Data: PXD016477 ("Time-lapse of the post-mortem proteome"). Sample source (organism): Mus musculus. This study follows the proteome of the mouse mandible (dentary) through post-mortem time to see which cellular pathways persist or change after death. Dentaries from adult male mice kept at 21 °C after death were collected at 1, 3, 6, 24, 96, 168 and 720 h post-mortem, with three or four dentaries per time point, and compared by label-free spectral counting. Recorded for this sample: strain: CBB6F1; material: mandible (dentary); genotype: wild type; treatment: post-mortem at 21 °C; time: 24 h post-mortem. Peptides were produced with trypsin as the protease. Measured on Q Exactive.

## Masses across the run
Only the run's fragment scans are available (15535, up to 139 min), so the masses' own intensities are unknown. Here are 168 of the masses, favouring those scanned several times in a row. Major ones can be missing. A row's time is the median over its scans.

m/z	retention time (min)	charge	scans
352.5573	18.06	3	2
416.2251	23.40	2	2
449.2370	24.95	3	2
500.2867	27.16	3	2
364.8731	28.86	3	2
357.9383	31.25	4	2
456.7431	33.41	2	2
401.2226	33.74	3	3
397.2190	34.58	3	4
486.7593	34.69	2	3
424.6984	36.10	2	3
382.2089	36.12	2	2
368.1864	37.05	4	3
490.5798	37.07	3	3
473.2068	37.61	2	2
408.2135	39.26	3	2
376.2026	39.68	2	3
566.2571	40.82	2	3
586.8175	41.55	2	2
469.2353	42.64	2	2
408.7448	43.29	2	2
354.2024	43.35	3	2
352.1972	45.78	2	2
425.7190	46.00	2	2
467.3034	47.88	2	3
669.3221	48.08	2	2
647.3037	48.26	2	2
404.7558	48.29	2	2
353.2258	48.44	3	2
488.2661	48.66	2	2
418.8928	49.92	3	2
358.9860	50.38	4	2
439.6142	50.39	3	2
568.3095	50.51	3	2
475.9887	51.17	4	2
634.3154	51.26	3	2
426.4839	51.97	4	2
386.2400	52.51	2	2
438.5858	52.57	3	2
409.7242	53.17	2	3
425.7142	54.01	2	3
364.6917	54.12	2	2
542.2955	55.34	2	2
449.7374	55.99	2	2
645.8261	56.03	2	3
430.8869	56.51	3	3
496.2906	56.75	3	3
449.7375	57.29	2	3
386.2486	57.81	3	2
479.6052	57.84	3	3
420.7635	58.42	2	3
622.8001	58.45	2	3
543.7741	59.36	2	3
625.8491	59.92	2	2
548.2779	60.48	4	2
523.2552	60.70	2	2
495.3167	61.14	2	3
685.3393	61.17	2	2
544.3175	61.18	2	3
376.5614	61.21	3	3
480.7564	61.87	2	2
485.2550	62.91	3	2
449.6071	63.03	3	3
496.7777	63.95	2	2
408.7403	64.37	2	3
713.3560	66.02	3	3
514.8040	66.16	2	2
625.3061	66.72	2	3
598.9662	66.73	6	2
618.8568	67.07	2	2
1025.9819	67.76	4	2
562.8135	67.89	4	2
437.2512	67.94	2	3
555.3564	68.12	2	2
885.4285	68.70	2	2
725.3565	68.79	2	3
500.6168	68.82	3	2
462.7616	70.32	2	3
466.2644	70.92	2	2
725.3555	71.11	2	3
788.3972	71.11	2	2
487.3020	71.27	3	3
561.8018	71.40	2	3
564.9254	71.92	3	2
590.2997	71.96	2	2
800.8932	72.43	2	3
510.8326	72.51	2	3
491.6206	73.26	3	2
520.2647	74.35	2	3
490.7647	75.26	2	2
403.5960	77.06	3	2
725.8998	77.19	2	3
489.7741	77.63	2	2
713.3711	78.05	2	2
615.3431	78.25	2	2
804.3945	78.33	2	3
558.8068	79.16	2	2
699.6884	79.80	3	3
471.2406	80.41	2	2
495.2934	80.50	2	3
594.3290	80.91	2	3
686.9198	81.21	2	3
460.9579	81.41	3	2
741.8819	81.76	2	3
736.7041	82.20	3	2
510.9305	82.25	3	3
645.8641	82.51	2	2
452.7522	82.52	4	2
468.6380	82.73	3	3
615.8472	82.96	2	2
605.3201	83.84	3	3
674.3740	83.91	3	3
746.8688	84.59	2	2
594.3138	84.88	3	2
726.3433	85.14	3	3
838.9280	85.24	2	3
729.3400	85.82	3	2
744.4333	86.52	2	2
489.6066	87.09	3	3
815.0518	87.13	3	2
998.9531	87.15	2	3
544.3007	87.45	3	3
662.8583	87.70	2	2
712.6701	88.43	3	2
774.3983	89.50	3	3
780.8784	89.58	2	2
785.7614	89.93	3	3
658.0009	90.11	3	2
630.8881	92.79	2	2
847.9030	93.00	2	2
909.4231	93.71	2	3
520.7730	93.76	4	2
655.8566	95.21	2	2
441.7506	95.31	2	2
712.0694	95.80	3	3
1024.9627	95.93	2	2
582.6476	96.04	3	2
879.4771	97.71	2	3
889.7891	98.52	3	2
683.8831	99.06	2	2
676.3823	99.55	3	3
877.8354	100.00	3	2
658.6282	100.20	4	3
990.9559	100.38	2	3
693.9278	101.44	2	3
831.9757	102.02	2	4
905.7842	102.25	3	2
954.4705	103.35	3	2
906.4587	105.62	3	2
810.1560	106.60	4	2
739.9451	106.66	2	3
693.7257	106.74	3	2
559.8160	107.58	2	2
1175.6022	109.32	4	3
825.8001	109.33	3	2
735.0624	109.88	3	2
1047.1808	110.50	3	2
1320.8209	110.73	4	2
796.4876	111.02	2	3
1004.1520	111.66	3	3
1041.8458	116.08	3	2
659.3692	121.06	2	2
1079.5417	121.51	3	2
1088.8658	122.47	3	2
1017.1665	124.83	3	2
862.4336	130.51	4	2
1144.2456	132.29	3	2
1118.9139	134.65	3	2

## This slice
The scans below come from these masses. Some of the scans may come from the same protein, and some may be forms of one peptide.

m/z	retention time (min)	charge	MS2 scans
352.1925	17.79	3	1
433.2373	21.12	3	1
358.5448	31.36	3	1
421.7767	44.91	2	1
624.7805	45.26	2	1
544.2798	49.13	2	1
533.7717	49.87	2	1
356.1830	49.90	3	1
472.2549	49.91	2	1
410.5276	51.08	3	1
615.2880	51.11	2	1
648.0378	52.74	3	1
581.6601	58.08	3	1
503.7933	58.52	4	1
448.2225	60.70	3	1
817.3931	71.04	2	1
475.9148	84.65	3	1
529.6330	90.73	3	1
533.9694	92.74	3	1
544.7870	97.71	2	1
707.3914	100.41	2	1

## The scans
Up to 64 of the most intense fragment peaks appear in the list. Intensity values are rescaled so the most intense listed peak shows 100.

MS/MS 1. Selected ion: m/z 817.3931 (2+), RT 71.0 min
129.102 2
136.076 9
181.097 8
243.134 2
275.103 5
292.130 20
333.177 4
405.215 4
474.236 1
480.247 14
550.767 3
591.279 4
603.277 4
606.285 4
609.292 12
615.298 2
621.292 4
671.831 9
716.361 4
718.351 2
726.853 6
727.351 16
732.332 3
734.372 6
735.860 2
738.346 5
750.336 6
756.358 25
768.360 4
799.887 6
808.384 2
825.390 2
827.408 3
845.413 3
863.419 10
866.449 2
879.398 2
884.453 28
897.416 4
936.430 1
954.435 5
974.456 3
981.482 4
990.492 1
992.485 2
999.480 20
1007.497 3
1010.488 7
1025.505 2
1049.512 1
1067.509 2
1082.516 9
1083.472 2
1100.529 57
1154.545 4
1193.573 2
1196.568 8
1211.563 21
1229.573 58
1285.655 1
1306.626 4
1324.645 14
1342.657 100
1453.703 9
Hits:
  YQLETDKFEFGEK - very strong, 99%
Assigned peaks: 129.102 -> y1-H2O | 136.076 -> imm Y | 243.134 -> internal LE | 275.103 -> b2-NH3 | 292.130 -> b2 | 333.177 -> y3 | 405.215 -> b3 | 480.247 -> y4 | 550.767 -> y9^2 | 591.279 -> y5-H2O | 606.285 -> y10-H2O^2 | 609.292 -> y5 | 671.831 -> y11^2 | 726.853 -> y12-H2O^2 | 727.351 -> y12-NH3^2 | 735.860 -> y12^2 | 738.346 -> y6-H2O | 750.336 -> b6 | 756.358 -> y6 | 808.384 -> precursor-H2O^2 | 866.449 -> y7-H2O | 884.453 -> y7 | 999.480 -> y8 | 1025.505 -> b8 | 1082.516 -> y9-H2O | 1100.529 -> y9 | 1154.545 -> b9 | 1211.563 -> y10-H2O | 1229.573 -> y10 | 1324.645 -> y11-H2O | 1342.657 -> y11

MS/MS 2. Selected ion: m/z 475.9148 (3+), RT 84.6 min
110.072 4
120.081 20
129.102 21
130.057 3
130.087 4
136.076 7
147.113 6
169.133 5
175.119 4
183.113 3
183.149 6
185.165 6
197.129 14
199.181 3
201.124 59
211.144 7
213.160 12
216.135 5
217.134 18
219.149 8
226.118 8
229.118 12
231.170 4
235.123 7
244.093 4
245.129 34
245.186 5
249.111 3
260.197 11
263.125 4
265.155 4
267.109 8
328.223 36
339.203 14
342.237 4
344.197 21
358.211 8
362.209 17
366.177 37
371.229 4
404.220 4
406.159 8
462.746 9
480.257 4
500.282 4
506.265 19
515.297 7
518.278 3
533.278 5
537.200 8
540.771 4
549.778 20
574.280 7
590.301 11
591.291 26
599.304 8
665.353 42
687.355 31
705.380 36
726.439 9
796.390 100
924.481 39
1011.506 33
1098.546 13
Hits:
  DLVSSKMFEELK - very strong, 99%
Assigned peaks: 120.081 -> imm F | 129.102 -> y1-H2O | 130.087 -> y1-NH3 | 147.113 -> y1 | 185.165 -> internal LV-CO | 201.124 -> a2 | 213.160 -> internal LV | 216.135 -> internal SK | 229.118 -> b2 | 260.197 -> y2 | 371.229 -> y3-H2O | 406.159 -> internal FEE | 462.746 -> y7^2 | 506.265 -> y8^2 | 518.278 -> y4 | 537.200 -> internal MFEE | 540.771 -> y9-H2O^2 | 549.778 -> y9^2 | 590.301 -> y10-H2O^2 | 599.304 -> y10^2 | 665.353 -> y5 | 796.390 -> y6 | 924.481 -> y7 | 1011.506 -> y8 | 1098.546 -> y9

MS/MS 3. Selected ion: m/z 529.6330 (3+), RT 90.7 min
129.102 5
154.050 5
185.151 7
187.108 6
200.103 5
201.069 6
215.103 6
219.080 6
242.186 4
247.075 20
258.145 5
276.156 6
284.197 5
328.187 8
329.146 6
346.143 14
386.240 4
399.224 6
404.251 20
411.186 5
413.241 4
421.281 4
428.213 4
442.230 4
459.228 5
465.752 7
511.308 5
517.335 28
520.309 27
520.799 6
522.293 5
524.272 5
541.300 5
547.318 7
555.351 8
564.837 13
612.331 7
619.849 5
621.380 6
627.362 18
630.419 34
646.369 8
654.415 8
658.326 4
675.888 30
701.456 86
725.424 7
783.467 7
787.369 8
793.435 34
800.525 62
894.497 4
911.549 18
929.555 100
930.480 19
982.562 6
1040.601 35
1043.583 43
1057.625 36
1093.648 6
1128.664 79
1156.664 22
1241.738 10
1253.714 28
Hits:
  MDVLAQEVALLKEK - very strong, 99%
Assigned peaks: 129.102 -> y1-H2O | 187.108 -> internal DV-CO | 200.103 -> internal AQ | 215.103 -> internal DV | 219.080 -> a2 | 242.186 -> internal LK | 247.075 -> b2 | 258.145 -> y2-H2O | 276.156 -> y2 | 284.197 -> internal VLA | 328.187 -> internal DVL | 329.146 -> internal AQE | 346.143 -> b3 | 386.240 -> y3-H2O | 399.224 -> internal DVLA | 404.251 -> y3 | 413.241 -> internal EVAL | 428.213 -> internal AQEV | 442.230 -> internal LAQE | 459.228 -> b4 | 517.335 -> y4 | 520.309 -> y9-H2O^2 | 520.799 -> y9-NH3^2 | 564.837 -> y10^2 | 621.380 -> y11^2 | 630.419 -> y5 | 658.326 -> b6 | 701.456 -> y6 | 787.369 -> b7 | 800.525 -> y7 | 911.549 -> y8-H2O | 1040.601 -> y9-NH3 | 1057.625 -> y9 | 1128.664 -> y10 | 1241.738 -> y11

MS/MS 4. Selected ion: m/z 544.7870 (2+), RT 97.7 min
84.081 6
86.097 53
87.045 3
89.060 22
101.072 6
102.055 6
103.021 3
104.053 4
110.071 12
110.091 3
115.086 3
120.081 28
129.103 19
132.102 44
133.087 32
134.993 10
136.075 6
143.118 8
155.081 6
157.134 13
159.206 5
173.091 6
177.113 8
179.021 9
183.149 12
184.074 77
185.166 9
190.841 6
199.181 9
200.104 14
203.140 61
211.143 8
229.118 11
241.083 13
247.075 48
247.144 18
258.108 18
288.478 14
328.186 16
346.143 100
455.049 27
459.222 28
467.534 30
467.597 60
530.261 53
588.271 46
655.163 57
Against scan 3, this peptide measures about 498.32 Da lighter. Shared peaks include that scan's b2 and b3. Moved by the same mass: scan 3's y5 to 132.102 (y1 here), y6 to 203.140 (y2 here).
Hits:
  MDVLAQEVAL - very strong, 99%
Assigned peaks: 86.097 -> imm L/I | 101.072 -> imm Q | 102.055 -> imm E | 104.053 -> imm M | 132.102 -> y1 | 203.140 -> y2 | 247.075 -> b2 | 328.186 -> internal DVL | 346.143 -> b3 | 530.261 -> b5

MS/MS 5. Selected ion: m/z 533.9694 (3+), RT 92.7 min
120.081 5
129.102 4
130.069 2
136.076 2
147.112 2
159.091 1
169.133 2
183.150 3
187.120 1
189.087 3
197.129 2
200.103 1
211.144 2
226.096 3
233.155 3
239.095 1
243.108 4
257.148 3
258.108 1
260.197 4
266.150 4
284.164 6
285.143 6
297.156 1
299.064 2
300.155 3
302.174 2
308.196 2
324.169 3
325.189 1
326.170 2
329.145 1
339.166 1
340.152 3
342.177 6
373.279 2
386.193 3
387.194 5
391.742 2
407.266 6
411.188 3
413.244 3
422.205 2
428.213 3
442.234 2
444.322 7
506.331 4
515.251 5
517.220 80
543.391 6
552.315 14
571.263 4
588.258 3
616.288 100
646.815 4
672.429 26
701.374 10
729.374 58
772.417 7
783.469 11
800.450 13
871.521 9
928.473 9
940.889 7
Hits:
  NRMDVLAQEVALLK - very strong, 99%
Assigned peaks: 129.102 -> y1-H2O | 147.112 -> y1 | 200.103 -> internal AQ | 258.108 -> internal QE | 260.197 -> y2 | 300.155 -> internal EVA | 329.145 -> internal AQE | 373.279 -> y3 | 391.742 -> y7-H2O^2 | 428.213 -> internal AQEV | 444.322 -> y4 | 517.220 -> b4 | 543.391 -> y5 | 616.288 -> b5 | 672.429 -> y6 | 701.374 -> a6 | 729.374 -> b6 | 783.469 -> y7-NH3 | 800.450 -> precursor^2 | 871.521 -> y8 | 928.473 -> b8

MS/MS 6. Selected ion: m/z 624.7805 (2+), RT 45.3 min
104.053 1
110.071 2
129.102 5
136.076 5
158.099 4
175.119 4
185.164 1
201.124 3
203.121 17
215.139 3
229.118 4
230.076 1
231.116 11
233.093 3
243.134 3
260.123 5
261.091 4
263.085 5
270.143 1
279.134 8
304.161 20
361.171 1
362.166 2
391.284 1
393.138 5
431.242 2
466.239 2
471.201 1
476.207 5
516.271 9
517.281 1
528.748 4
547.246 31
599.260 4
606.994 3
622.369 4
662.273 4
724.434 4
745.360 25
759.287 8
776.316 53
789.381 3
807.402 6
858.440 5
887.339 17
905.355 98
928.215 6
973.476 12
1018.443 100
Hits:
  MVIENDAGDER - very strong, 99%
Assigned peaks: 104.053 -> imm M | 175.119 -> y1 | 203.121 -> a2 | 215.139 -> internal IE-CO | 230.076 -> internal ND | 231.116 -> b2 | 243.134 -> internal IE | 304.161 -> y2 | 476.207 -> y4 | 547.246 -> y5 | 662.273 -> y6 | 759.287 -> y7-NH3 | 776.316 -> y7 | 905.355 -> y8 | 1018.443 -> y9

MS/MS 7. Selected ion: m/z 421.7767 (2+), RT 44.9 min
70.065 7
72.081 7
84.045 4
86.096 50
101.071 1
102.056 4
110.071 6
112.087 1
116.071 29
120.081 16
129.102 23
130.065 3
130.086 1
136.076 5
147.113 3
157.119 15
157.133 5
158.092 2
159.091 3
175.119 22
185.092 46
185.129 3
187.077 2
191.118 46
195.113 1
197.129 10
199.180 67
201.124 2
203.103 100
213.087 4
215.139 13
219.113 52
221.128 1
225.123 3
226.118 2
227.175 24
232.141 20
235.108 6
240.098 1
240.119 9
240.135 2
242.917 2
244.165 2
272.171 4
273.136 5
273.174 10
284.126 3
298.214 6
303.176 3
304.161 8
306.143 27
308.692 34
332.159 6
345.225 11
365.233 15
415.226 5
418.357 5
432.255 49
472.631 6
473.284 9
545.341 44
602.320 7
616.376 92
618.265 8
Hits:
  LIALKER - very strong, 99%
Assigned peaks: 84.045 -> imm E-H2O | 86.096 -> imm L/I | 102.056 -> imm E | 112.087 -> imm R-NH3 | 157.133 -> internal IA-CO | 158.092 -> y1-NH3 | 175.119 -> y1 | 185.129 -> internal IA | 199.180 -> a2 | 227.175 -> b2 | 273.174 -> y4^2 | 298.214 -> b3 | 304.161 -> y2 | 308.692 -> y5^2 | 365.233 -> y6^2 | 415.226 -> y3-NH3 | 432.255 -> y3 | 545.341 -> y4 | 616.376 -> y5

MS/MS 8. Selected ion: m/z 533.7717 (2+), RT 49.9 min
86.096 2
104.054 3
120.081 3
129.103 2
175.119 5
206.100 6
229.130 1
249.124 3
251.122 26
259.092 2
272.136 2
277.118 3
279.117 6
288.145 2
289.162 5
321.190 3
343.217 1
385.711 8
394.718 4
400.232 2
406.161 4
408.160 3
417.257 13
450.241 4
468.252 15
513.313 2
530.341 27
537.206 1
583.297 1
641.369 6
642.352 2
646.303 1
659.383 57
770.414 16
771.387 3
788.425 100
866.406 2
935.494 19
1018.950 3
Hits:
  MFEELKNR - very strong, 99%
Assigned peaks: 86.096 -> imm L/I | 104.054 -> imm M | 120.081 -> imm F | 175.119 -> y1 | 249.124 -> internal FE-CO | 251.122 -> a2 | 259.092 -> internal EE | 272.136 -> y2-NH3 | 277.118 -> internal FE | 279.117 -> b2 | 289.162 -> y2 | 321.190 -> y5-H2O^2 | 385.711 -> y6-H2O^2 | 394.718 -> y6^2 | 400.232 -> y3-NH3 | 406.161 -> internal FEE | 408.160 -> b3 | 417.257 -> y3 | 468.252 -> y7^2 | 513.313 -> y4-NH3 | 530.341 -> y4 | 537.206 -> b4 | 641.369 -> y5-H2O | 642.352 -> y5-NH3 | 659.383 -> y5 | 770.414 -> y6-H2O | 788.425 -> y6 | 935.494 -> y7

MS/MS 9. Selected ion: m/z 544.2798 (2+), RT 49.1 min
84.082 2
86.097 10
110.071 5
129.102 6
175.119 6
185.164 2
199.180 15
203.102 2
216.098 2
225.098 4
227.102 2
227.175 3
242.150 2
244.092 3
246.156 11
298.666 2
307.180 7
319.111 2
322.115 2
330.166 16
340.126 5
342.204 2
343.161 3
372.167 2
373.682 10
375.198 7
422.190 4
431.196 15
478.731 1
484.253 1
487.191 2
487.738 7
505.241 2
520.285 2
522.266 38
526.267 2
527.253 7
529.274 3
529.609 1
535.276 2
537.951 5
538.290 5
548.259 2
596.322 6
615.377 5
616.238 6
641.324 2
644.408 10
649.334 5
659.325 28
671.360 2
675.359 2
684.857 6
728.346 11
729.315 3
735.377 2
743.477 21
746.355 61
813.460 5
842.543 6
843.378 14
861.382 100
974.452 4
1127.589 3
Hits:
  LIDSHFEAR - very strong, 99%
Assigned peaks: 86.097 -> imm L/I | 110.071 -> imm H | 175.119 -> y1 | 199.180 -> a2 | 225.098 -> internal SH | 227.175 -> b2 | 246.156 -> y2 | 322.115 -> internal DSH-H2O | 330.166 -> y5^2 | 340.126 -> internal DSH | 342.204 -> b3 | 372.167 -> internal SHF | 373.682 -> y6^2 | 375.198 -> y3 | 422.190 -> y7-H2O^2 | 431.196 -> y7^2 | 478.731 -> y8-H2O^2 | 487.191 -> internal DSHF | 487.738 -> y8^2 | 505.241 -> y4-NH3 | 522.266 -> y4 | 535.276 -> precursor-H2O^2 | 659.325 -> y5 | 728.346 -> y6-H2O | 746.355 -> y6 | 843.378 -> y7-H2O | 861.382 -> y7

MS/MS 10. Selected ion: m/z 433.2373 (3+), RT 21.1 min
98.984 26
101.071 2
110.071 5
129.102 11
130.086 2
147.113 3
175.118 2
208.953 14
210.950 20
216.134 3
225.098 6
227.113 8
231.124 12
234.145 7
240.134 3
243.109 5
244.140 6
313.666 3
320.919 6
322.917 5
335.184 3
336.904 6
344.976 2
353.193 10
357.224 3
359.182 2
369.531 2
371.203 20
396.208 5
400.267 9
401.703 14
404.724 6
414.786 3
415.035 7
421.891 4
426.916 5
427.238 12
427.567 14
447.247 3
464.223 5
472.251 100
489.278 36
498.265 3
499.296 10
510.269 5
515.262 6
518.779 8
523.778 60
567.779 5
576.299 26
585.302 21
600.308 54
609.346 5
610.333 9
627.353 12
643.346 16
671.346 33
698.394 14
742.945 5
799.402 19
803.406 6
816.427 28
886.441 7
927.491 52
Hits:
  SRIDQAQKHSK - very strong, 99%
Assigned peaks: 101.071 -> imm Q | 110.071 -> imm H | 129.102 -> y1-H2O | 130.086 -> y1-NH3 | 147.113 -> y1 | 216.134 -> y2-H2O | 225.098 -> internal HS | 227.113 -> b2-NH3 | 234.145 -> y2 | 244.140 -> b2 | 353.193 -> y3-H2O | 357.224 -> b3 | 371.203 -> y3 | 404.724 -> y7-H2O^2 | 427.238 -> precursor-H2O^3 | 472.251 -> b4 | 499.296 -> y4 | 518.779 -> y9-H2O^2 | 523.778 -> b9-H2O^2 | 576.299 -> b10^2 | 600.308 -> b5 | 609.346 -> y5-H2O | 610.333 -> y5-NH3 | 627.353 -> y5 | 671.346 -> b6 | 698.394 -> y6 | 799.402 -> b7 | 927.491 -> b8

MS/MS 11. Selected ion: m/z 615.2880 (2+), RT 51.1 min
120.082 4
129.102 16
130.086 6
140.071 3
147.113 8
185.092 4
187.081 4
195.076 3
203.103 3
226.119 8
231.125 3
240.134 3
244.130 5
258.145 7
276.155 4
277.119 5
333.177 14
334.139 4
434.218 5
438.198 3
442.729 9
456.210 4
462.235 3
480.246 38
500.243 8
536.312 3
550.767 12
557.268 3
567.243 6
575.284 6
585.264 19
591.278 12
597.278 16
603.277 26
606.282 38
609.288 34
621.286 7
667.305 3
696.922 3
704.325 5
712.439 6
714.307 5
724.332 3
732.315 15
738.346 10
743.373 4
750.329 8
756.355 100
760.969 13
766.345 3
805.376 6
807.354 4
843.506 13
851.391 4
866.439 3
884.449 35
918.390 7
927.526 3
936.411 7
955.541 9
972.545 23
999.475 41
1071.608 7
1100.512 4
Against scan 1, the neutral mass is about 404.21 Da lighter. Recurring here: that scan's y3, y4, y5, y6, y7, y8 and y9^2. Shifted by that mass: that scan's b8 to 621.286 (b5 here), b9 to 750.329 (b6 here).
Hits:
  ETDKFEFGEK - very strong, 99%
Assigned peaks: 120.082 -> imm F | 129.102 -> y1-H2O | 130.086 -> y1-NH3 | 147.113 -> y1 | 203.103 -> a2 | 244.130 -> internal DK | 258.145 -> y2-H2O | 276.155 -> y2 | 277.119 -> internal FE | 333.177 -> y3 | 334.139 -> internal EFG | 434.218 -> y7-NH3^2 | 442.729 -> y7^2 | 456.210 -> b4-H2O | 462.235 -> y4-H2O | 480.246 -> y4 | 500.243 -> y8^2 | 550.767 -> y9^2 | 591.278 -> y5-H2O | 603.277 -> b5-H2O | 606.282 -> precursor-H2O^2 | 609.288 -> y5 | 621.286 -> b5 | 732.315 -> b6-H2O | 738.346 -> y6-H2O | 750.329 -> b6 | 756.355 -> y6 | 866.439 -> y7-H2O | 884.449 -> y7 | 936.411 -> b8-H2O | 999.475 -> y8

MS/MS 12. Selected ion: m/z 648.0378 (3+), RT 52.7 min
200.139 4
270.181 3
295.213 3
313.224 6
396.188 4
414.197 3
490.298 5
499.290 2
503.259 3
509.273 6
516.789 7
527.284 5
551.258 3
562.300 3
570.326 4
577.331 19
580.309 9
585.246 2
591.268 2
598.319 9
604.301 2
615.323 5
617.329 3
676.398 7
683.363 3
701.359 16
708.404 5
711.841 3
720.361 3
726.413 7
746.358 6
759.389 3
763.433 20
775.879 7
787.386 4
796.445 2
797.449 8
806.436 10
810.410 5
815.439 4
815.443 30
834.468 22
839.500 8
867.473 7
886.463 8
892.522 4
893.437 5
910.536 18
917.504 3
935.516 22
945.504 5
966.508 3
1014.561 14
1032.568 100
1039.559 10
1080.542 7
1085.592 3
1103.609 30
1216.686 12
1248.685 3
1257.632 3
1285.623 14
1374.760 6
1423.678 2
Hits:
  AKIPGTGTLAPTASVSGSKAK - very strong, 99%
Assigned peaks: 200.139 -> b2 | 295.213 -> b3-H2O | 313.224 -> b3 | 414.197 -> internal PGTGT | 490.298 -> y5 | 516.789 -> y11^2 | 527.284 -> internal PGTGTL | 577.331 -> y6 | 676.398 -> y7 | 708.404 -> b8-H2O | 726.413 -> b8 | 763.433 -> y8 | 806.436 -> y18-H2O^2 | 815.443 -> y18^2 | 834.468 -> y9 | 839.500 -> b9 | 892.522 -> b10-H2O | 910.536 -> b10 | 917.504 -> y10-H2O | 935.516 -> y10 | 1014.561 -> y11-H2O | 1032.568 -> y11 | 1085.592 -> y12-H2O | 1103.609 -> y12 | 1216.686 -> y13 | 1248.685 -> b14-H2O | 1374.760 -> y15

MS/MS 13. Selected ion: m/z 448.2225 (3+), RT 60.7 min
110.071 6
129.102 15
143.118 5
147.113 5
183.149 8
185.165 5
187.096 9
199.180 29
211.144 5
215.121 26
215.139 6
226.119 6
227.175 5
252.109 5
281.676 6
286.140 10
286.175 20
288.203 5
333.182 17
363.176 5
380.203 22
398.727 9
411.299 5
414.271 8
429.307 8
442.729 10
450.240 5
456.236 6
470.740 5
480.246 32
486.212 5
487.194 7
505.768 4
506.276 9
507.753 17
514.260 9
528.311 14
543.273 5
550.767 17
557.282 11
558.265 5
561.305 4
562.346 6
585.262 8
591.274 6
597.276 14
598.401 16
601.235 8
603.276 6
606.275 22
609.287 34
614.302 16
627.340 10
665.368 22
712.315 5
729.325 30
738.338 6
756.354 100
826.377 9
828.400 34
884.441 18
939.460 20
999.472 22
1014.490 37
Relative to scan 11, this peptide measures about 113.08 Da heavier. The peaks in common include that scan's y3, y4, y5, y6, y7, y7^2, y8 and y9^2.
Hits:
  LETDKFEFGEK - very strong, 99%
Assigned peaks: 129.102 -> y1-H2O | 147.113 -> y1 | 215.139 -> a2 | 333.182 -> y3 | 442.729 -> y7^2 | 480.246 -> y4 | 550.767 -> y9^2 | 591.274 -> y5-H2O | 606.275 -> y10-H2O^2 | 609.287 -> y5 | 738.338 -> y6-H2O | 756.354 -> y6 | 884.441 -> y7 | 999.472 -> y8

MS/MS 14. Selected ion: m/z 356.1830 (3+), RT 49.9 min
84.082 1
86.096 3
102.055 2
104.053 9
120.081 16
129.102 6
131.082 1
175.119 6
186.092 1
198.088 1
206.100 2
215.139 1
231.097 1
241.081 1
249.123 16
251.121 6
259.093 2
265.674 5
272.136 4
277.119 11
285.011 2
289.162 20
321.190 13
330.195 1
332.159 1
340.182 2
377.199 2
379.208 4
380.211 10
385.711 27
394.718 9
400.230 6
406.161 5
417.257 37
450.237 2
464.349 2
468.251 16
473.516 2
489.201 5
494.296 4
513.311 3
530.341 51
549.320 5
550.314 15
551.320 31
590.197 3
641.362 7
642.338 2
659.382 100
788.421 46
Same neutral mass as scan 8, in a different charge state and at about the same time. Recurring here: that scan's y1, y2, y3, y4, y5, y6, y6^2 and y7^2.
Hits:
  MFEELKNR - very strong, 99%
Assigned peaks: 84.082 -> imm K-NH3 | 86.096 -> imm L/I | 102.055 -> imm E | 104.053 -> imm M | 120.081 -> imm F | 175.119 -> y1 | 231.097 -> internal EE-CO | 241.081 -> internal EE-H2O | 249.123 -> internal FE-CO | 251.121 -> a2 | 259.093 -> internal EE | 265.674 -> y4^2 | 272.136 -> y2-NH3 | 277.119 -> internal FE | 289.162 -> y2 | 321.190 -> y5-H2O^2 | 330.195 -> y5^2 | 385.711 -> y6-H2O^2 | 394.718 -> y6^2 | 400.230 -> y3-NH3 | 406.161 -> internal FEE | 417.257 -> y3 | 468.251 -> y7^2 | 513.311 -> y4-NH3 | 530.341 -> y4 | 659.382 -> y5 | 788.421 -> y6

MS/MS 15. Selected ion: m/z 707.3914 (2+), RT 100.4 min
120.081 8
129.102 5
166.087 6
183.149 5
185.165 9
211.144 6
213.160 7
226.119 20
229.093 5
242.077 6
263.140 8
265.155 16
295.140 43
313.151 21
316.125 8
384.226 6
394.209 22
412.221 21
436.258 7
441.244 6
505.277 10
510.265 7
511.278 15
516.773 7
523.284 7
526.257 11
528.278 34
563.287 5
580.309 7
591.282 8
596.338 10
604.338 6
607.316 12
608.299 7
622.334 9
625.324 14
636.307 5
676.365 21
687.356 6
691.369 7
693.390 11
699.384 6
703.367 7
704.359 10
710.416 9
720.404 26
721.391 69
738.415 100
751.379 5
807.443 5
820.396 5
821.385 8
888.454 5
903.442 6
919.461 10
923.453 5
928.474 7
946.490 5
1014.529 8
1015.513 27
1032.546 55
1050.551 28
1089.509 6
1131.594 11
Hits:
  LVNNSPLPQSVVF - very strong, 99%
Assigned peaks: 120.081 -> imm F | 166.087 -> y1 | 183.149 -> internal PL-CO | 185.165 -> a2 | 211.144 -> internal PL | 213.160 -> b2 | 226.119 -> internal PQ | 229.093 -> internal NN | 265.155 -> y2 | 295.140 -> internal PQS-H2O | 313.151 -> internal PQS | 316.125 -> internal NNS | 412.221 -> internal NSPL | 436.258 -> internal PLPQ | 441.244 -> b4 | 510.265 -> b5-H2O | 523.284 -> internal PLPQS | 528.278 -> b5 | 607.316 -> b6-H2O | 608.299 -> b6-NH3 | 676.365 -> y6 | 710.416 -> a7 | 720.404 -> b7-H2O | 721.391 -> b7-NH3 | 738.415 -> b7 | 1032.546 -> b10-H2O | 1050.551 -> b10

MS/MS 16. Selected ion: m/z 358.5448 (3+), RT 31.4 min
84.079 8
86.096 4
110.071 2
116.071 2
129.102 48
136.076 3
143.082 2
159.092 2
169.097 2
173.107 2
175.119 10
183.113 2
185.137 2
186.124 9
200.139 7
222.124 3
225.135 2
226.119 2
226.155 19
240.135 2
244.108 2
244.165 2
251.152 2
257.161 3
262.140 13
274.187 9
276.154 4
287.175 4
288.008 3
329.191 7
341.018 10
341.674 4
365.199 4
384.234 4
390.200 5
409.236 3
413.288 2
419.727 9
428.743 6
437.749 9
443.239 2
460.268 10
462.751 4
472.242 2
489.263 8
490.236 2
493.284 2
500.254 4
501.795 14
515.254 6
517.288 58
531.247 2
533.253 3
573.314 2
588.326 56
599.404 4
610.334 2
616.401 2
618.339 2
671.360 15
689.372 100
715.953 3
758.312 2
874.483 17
Hits:
  AKGKTAGWVR - very strong, 99%
Assigned peaks: 159.092 -> imm W | 175.119 -> y1 | 183.113 -> b2-NH3 | 186.124 -> internal KG | 200.139 -> b2 | 222.124 -> y3-NH3^2 | 240.135 -> b3-NH3 | 244.108 -> internal GW | 257.161 -> b3 | 274.187 -> y2 | 409.236 -> y7^2 | 428.743 -> y8-H2O^2 | 437.749 -> y8^2 | 443.239 -> y3-NH3 | 460.268 -> y3 | 493.284 -> y9-NH3^2 | 501.795 -> y9^2 | 517.288 -> y4 | 588.326 -> y5 | 671.360 -> y6-H2O | 689.372 -> y6 | 874.483 -> y8

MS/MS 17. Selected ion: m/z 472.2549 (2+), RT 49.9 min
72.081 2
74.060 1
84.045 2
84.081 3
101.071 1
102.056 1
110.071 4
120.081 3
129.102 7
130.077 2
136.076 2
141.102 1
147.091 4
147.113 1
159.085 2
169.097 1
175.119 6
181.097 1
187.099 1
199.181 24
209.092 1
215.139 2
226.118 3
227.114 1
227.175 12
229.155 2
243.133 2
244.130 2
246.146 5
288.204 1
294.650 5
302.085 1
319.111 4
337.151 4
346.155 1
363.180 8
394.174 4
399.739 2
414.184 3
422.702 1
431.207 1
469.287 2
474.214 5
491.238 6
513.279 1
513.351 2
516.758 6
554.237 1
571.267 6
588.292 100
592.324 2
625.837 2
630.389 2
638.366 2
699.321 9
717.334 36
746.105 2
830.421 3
Hits:
  IIEPQGMR - very strong, 99%
Assigned peaks: 84.045 -> imm E-H2O | 101.071 -> imm Q | 102.056 -> imm E | 175.119 -> y1 | 199.181 -> a2 | 215.139 -> internal IE-CO | 226.118 -> internal PQ | 227.175 -> b2 | 243.133 -> internal IE | 294.650 -> y5^2 | 346.155 -> y3-NH3 | 363.180 -> y3 | 474.214 -> y4-NH3 | 491.238 -> y4 | 571.267 -> y5-NH3 | 588.292 -> y5 | 699.321 -> y6-H2O | 717.334 -> y6 | 830.421 -> y7

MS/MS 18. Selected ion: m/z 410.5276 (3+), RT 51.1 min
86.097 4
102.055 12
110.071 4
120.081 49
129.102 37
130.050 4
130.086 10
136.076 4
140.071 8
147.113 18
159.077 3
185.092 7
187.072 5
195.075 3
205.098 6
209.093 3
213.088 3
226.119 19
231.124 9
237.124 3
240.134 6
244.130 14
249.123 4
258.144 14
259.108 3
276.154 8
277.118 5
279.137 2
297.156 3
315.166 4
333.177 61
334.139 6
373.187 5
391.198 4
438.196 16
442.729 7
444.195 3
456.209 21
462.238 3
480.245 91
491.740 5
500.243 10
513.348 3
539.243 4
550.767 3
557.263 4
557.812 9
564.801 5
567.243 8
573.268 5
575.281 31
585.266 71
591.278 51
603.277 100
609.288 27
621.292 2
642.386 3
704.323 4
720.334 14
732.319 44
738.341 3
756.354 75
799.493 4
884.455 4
Same neutral mass as scan 11, at another charge and at about the same time. Shared peaks include scan 11's y3, y4, y5, y6, y7, y7^2, y8^2 and y9^2.
Hits:
  ETDKFEFGEK - very strong, 99%
Assigned peaks: 102.055 -> a1 | 120.081 -> imm F | 129.102 -> y1-H2O | 130.086 -> y1-NH3 | 147.113 -> y1 | 159.077 -> internal GE-CO | 187.072 -> internal GE | 205.098 -> internal FG | 213.088 -> b2-H2O | 244.130 -> internal DK | 249.123 -> internal FE-CO | 258.144 -> y2-H2O | 259.108 -> internal FE-H2O | 276.154 -> y2 | 277.118 -> internal FE | 315.166 -> y3-H2O | 333.177 -> y3 | 334.139 -> internal EFG | 391.198 -> internal DKF | 442.729 -> y7^2 | 456.209 -> b4-H2O | 462.238 -> y4-H2O | 480.245 -> y4 | 500.243 -> y8^2 | 550.767 -> y9^2 | 591.278 -> y5-H2O | 603.277 -> b5-H2O | 609.288 -> y5 | 621.292 -> b5 | 732.319 -> b6-H2O | 738.341 -> y6-H2O | 756.354 -> y6 | 884.455 -> y7

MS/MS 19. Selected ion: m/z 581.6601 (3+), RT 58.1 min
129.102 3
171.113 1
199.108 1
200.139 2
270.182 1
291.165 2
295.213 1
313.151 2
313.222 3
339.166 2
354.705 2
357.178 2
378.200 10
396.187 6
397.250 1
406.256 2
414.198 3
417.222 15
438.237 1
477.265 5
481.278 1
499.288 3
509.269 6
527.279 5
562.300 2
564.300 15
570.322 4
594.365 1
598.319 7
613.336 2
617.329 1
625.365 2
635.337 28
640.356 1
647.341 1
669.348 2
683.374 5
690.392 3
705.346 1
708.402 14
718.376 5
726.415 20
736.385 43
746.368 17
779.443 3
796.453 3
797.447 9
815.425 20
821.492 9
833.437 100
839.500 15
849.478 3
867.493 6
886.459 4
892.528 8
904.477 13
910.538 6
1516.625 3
Compared with scan 12, this peptide measures about 199.13 Da lighter. Recurring here: that scan's b2, b3, b8, b9 and b10. Moved by the same mass: scan 12's y5 to 291.165 (y3 here), y6 to 378.200 (y4 here), y7 to 477.265 (y5 here), y8 to 564.300 (y6 here), y9 to 635.337 (y7 here).
Hits:
  AKIPGTGTLAPTASVSGSK - very strong, 99%
Assigned peaks: 129.102 -> y1-H2O | 171.113 -> internal PT-CO | 199.108 -> internal PT | 200.139 -> b2 | 291.165 -> y3 | 295.213 -> b3-H2O | 313.151 -> internal PGTG | 313.222 -> b3 | 354.705 -> b8-H2O^2 | 357.178 -> internal PTAS | 378.200 -> y4 | 414.198 -> internal PGTGT | 417.222 -> y9^2 | 477.265 -> y5 | 564.300 -> y6 | 617.329 -> y7-H2O | 625.365 -> b7 | 635.337 -> y7 | 708.402 -> b8-H2O | 718.376 -> y8-H2O | 726.415 -> b8 | 736.385 -> y8 | 815.425 -> y9-H2O | 821.492 -> b9-H2O | 833.437 -> y9 | 839.500 -> b9 | 886.459 -> y10-H2O | 892.528 -> b10-H2O | 904.477 -> y10 | 910.538 -> b10

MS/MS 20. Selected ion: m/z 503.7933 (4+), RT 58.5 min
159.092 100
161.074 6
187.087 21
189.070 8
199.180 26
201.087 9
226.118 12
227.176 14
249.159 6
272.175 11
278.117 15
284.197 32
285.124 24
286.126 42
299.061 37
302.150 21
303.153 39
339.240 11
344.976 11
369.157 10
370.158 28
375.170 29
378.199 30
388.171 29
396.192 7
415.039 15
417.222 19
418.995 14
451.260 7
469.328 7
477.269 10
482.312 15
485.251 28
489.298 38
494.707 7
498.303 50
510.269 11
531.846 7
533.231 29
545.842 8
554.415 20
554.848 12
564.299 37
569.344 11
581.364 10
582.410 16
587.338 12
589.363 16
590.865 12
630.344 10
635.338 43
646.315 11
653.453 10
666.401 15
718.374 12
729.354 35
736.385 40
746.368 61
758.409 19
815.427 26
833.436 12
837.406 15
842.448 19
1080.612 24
Relative to scan 19, this peptide measures about 269.19 Da heavier. Recurring here: that scan's y4, y5, y6, y7, y8, y9 and y9^2. Shifted by that mass: scan 19's b2 to 469.328 (b4 here), b3 to 582.410 (b5 here).
Hits:
  IRAKIPGTGTLAPTASVSGSK - very strong, 99%
Assigned peaks: 339.240 -> internal KIP | 378.199 -> y4 | 417.222 -> y9^2 | 469.328 -> b4 | 477.269 -> y5 | 489.298 -> b10-H2O^2 | 498.303 -> b10^2 | 545.842 -> b11-H2O^2 | 554.415 -> a5 | 554.848 -> b11^2 | 564.299 -> y6 | 581.364 -> b12-H2O^2 | 582.410 -> b5 | 635.338 -> y7 | 718.374 -> y8-H2O | 736.385 -> y8 | 815.427 -> y9-H2O | 833.436 -> y9

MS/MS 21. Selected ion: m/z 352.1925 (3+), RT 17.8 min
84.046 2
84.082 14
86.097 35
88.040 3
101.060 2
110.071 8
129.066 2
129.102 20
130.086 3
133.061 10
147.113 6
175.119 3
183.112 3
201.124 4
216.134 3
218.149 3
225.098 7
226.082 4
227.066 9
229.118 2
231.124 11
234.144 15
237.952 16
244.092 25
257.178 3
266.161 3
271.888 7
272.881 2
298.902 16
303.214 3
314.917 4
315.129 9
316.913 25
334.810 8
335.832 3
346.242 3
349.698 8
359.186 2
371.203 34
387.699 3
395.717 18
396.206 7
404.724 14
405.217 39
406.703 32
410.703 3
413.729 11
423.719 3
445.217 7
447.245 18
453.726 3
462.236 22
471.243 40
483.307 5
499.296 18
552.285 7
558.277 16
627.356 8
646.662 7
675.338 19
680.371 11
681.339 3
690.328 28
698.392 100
Against scan 10, the neutral mass is about 243.13 Da lighter. The peaks in common include scan 10's y1, y2, y3, y4, y5 and y6. Shifted by that mass: scan 10's b4 to 229.118 (b2 here).
Hits:
  IDQAQKHSK - very strong, 99%
Assigned peaks: 84.082 -> imm K-NH3 | 86.097 -> imm L/I | 88.040 -> imm D | 110.071 -> imm H | 129.102 -> y1-H2O | 130.086 -> y1-NH3 | 147.113 -> y1 | 201.124 -> a2 | 216.134 -> y2-H2O | 225.098 -> internal HS | 229.118 -> b2 | 234.144 -> y2 | 244.092 -> internal DQ | 266.161 -> internal KH | 315.129 -> internal DQA | 349.698 -> y6^2 | 371.203 -> y3 | 404.724 -> y7-H2O^2 | 405.217 -> y7-NH3^2 | 413.729 -> y7^2 | 462.236 -> y8-H2O^2 | 471.243 -> y8^2 | 499.296 -> y4 | 627.356 -> y5 | 698.392 -> y6

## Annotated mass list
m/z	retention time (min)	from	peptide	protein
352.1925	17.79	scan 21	IDQAQKHSK	Tnnt3
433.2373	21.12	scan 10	SRIDQAQKHSK	Tnnt3
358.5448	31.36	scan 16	AKGKTAGWVR	Itih2
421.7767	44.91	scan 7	LIALKER	Tnnt3
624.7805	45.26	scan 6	MVIENDAGDER	Itih2
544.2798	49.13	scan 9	LIDSHFEAR	Tnnt3
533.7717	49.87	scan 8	MFEELKNR	Clec3b
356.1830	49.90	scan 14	MFEELKNR	Clec3b
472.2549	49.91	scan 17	IIEPQGMR	Itih2
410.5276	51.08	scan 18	ETDKFEFGEK	Tnnt3
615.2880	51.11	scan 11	ETDKFEFGEK	Tnnt3
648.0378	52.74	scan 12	AKIPGTGTLAPTASVSGSKAK	Rtn2
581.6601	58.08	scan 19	AKIPGTGTLAPTASVSGSK	Rtn2
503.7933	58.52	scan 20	IRAKIPGTGTLAPTASVSGSK	Rtn2
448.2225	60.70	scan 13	LETDKFEFGEK	Tnnt3
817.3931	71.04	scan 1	YQLETDKFEFGEK	Tnnt3
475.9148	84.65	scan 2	DLVSSKMFEELK	Clec3b
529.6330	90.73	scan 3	MDVLAQEVALLKEK	Clec3b
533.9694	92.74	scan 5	NRMDVLAQEVALLK	Clec3b
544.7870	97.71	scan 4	MDVLAQEVAL	Clec3b
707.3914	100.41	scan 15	LVNNSPLPQSVVF	Itih2

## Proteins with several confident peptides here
- Scans 1, 7, 9, 10, 11, 13, 18 and 21: 7 peptides of Troponin T, fast skeletal muscle (Tnnt3, Q9QZ47). These scans cover residues 88-96, 103-109, 222-234 and 247-257 of its 272 residues.
- Scans 2, 3, 4, 5, 8 and 14: 5 peptides of Tetranectin (Clec3b, P43025). These scans cover residues 37-64 of its 202 residues.
- Scans 6, 15, 16 and 17: 4 peptides of Inter-alpha-trypsin inhibitor heavy chain H2 (Itih2, Q61703). These scans cover residues 94-106, 147-156, 215-222 and 628-638 of its 946 residues.
- Scans 12, 19 and 20: 3 peptides of Reticulon-2 (Rtn2, O70622). These scans cover residues 447-469 of its 471 residues.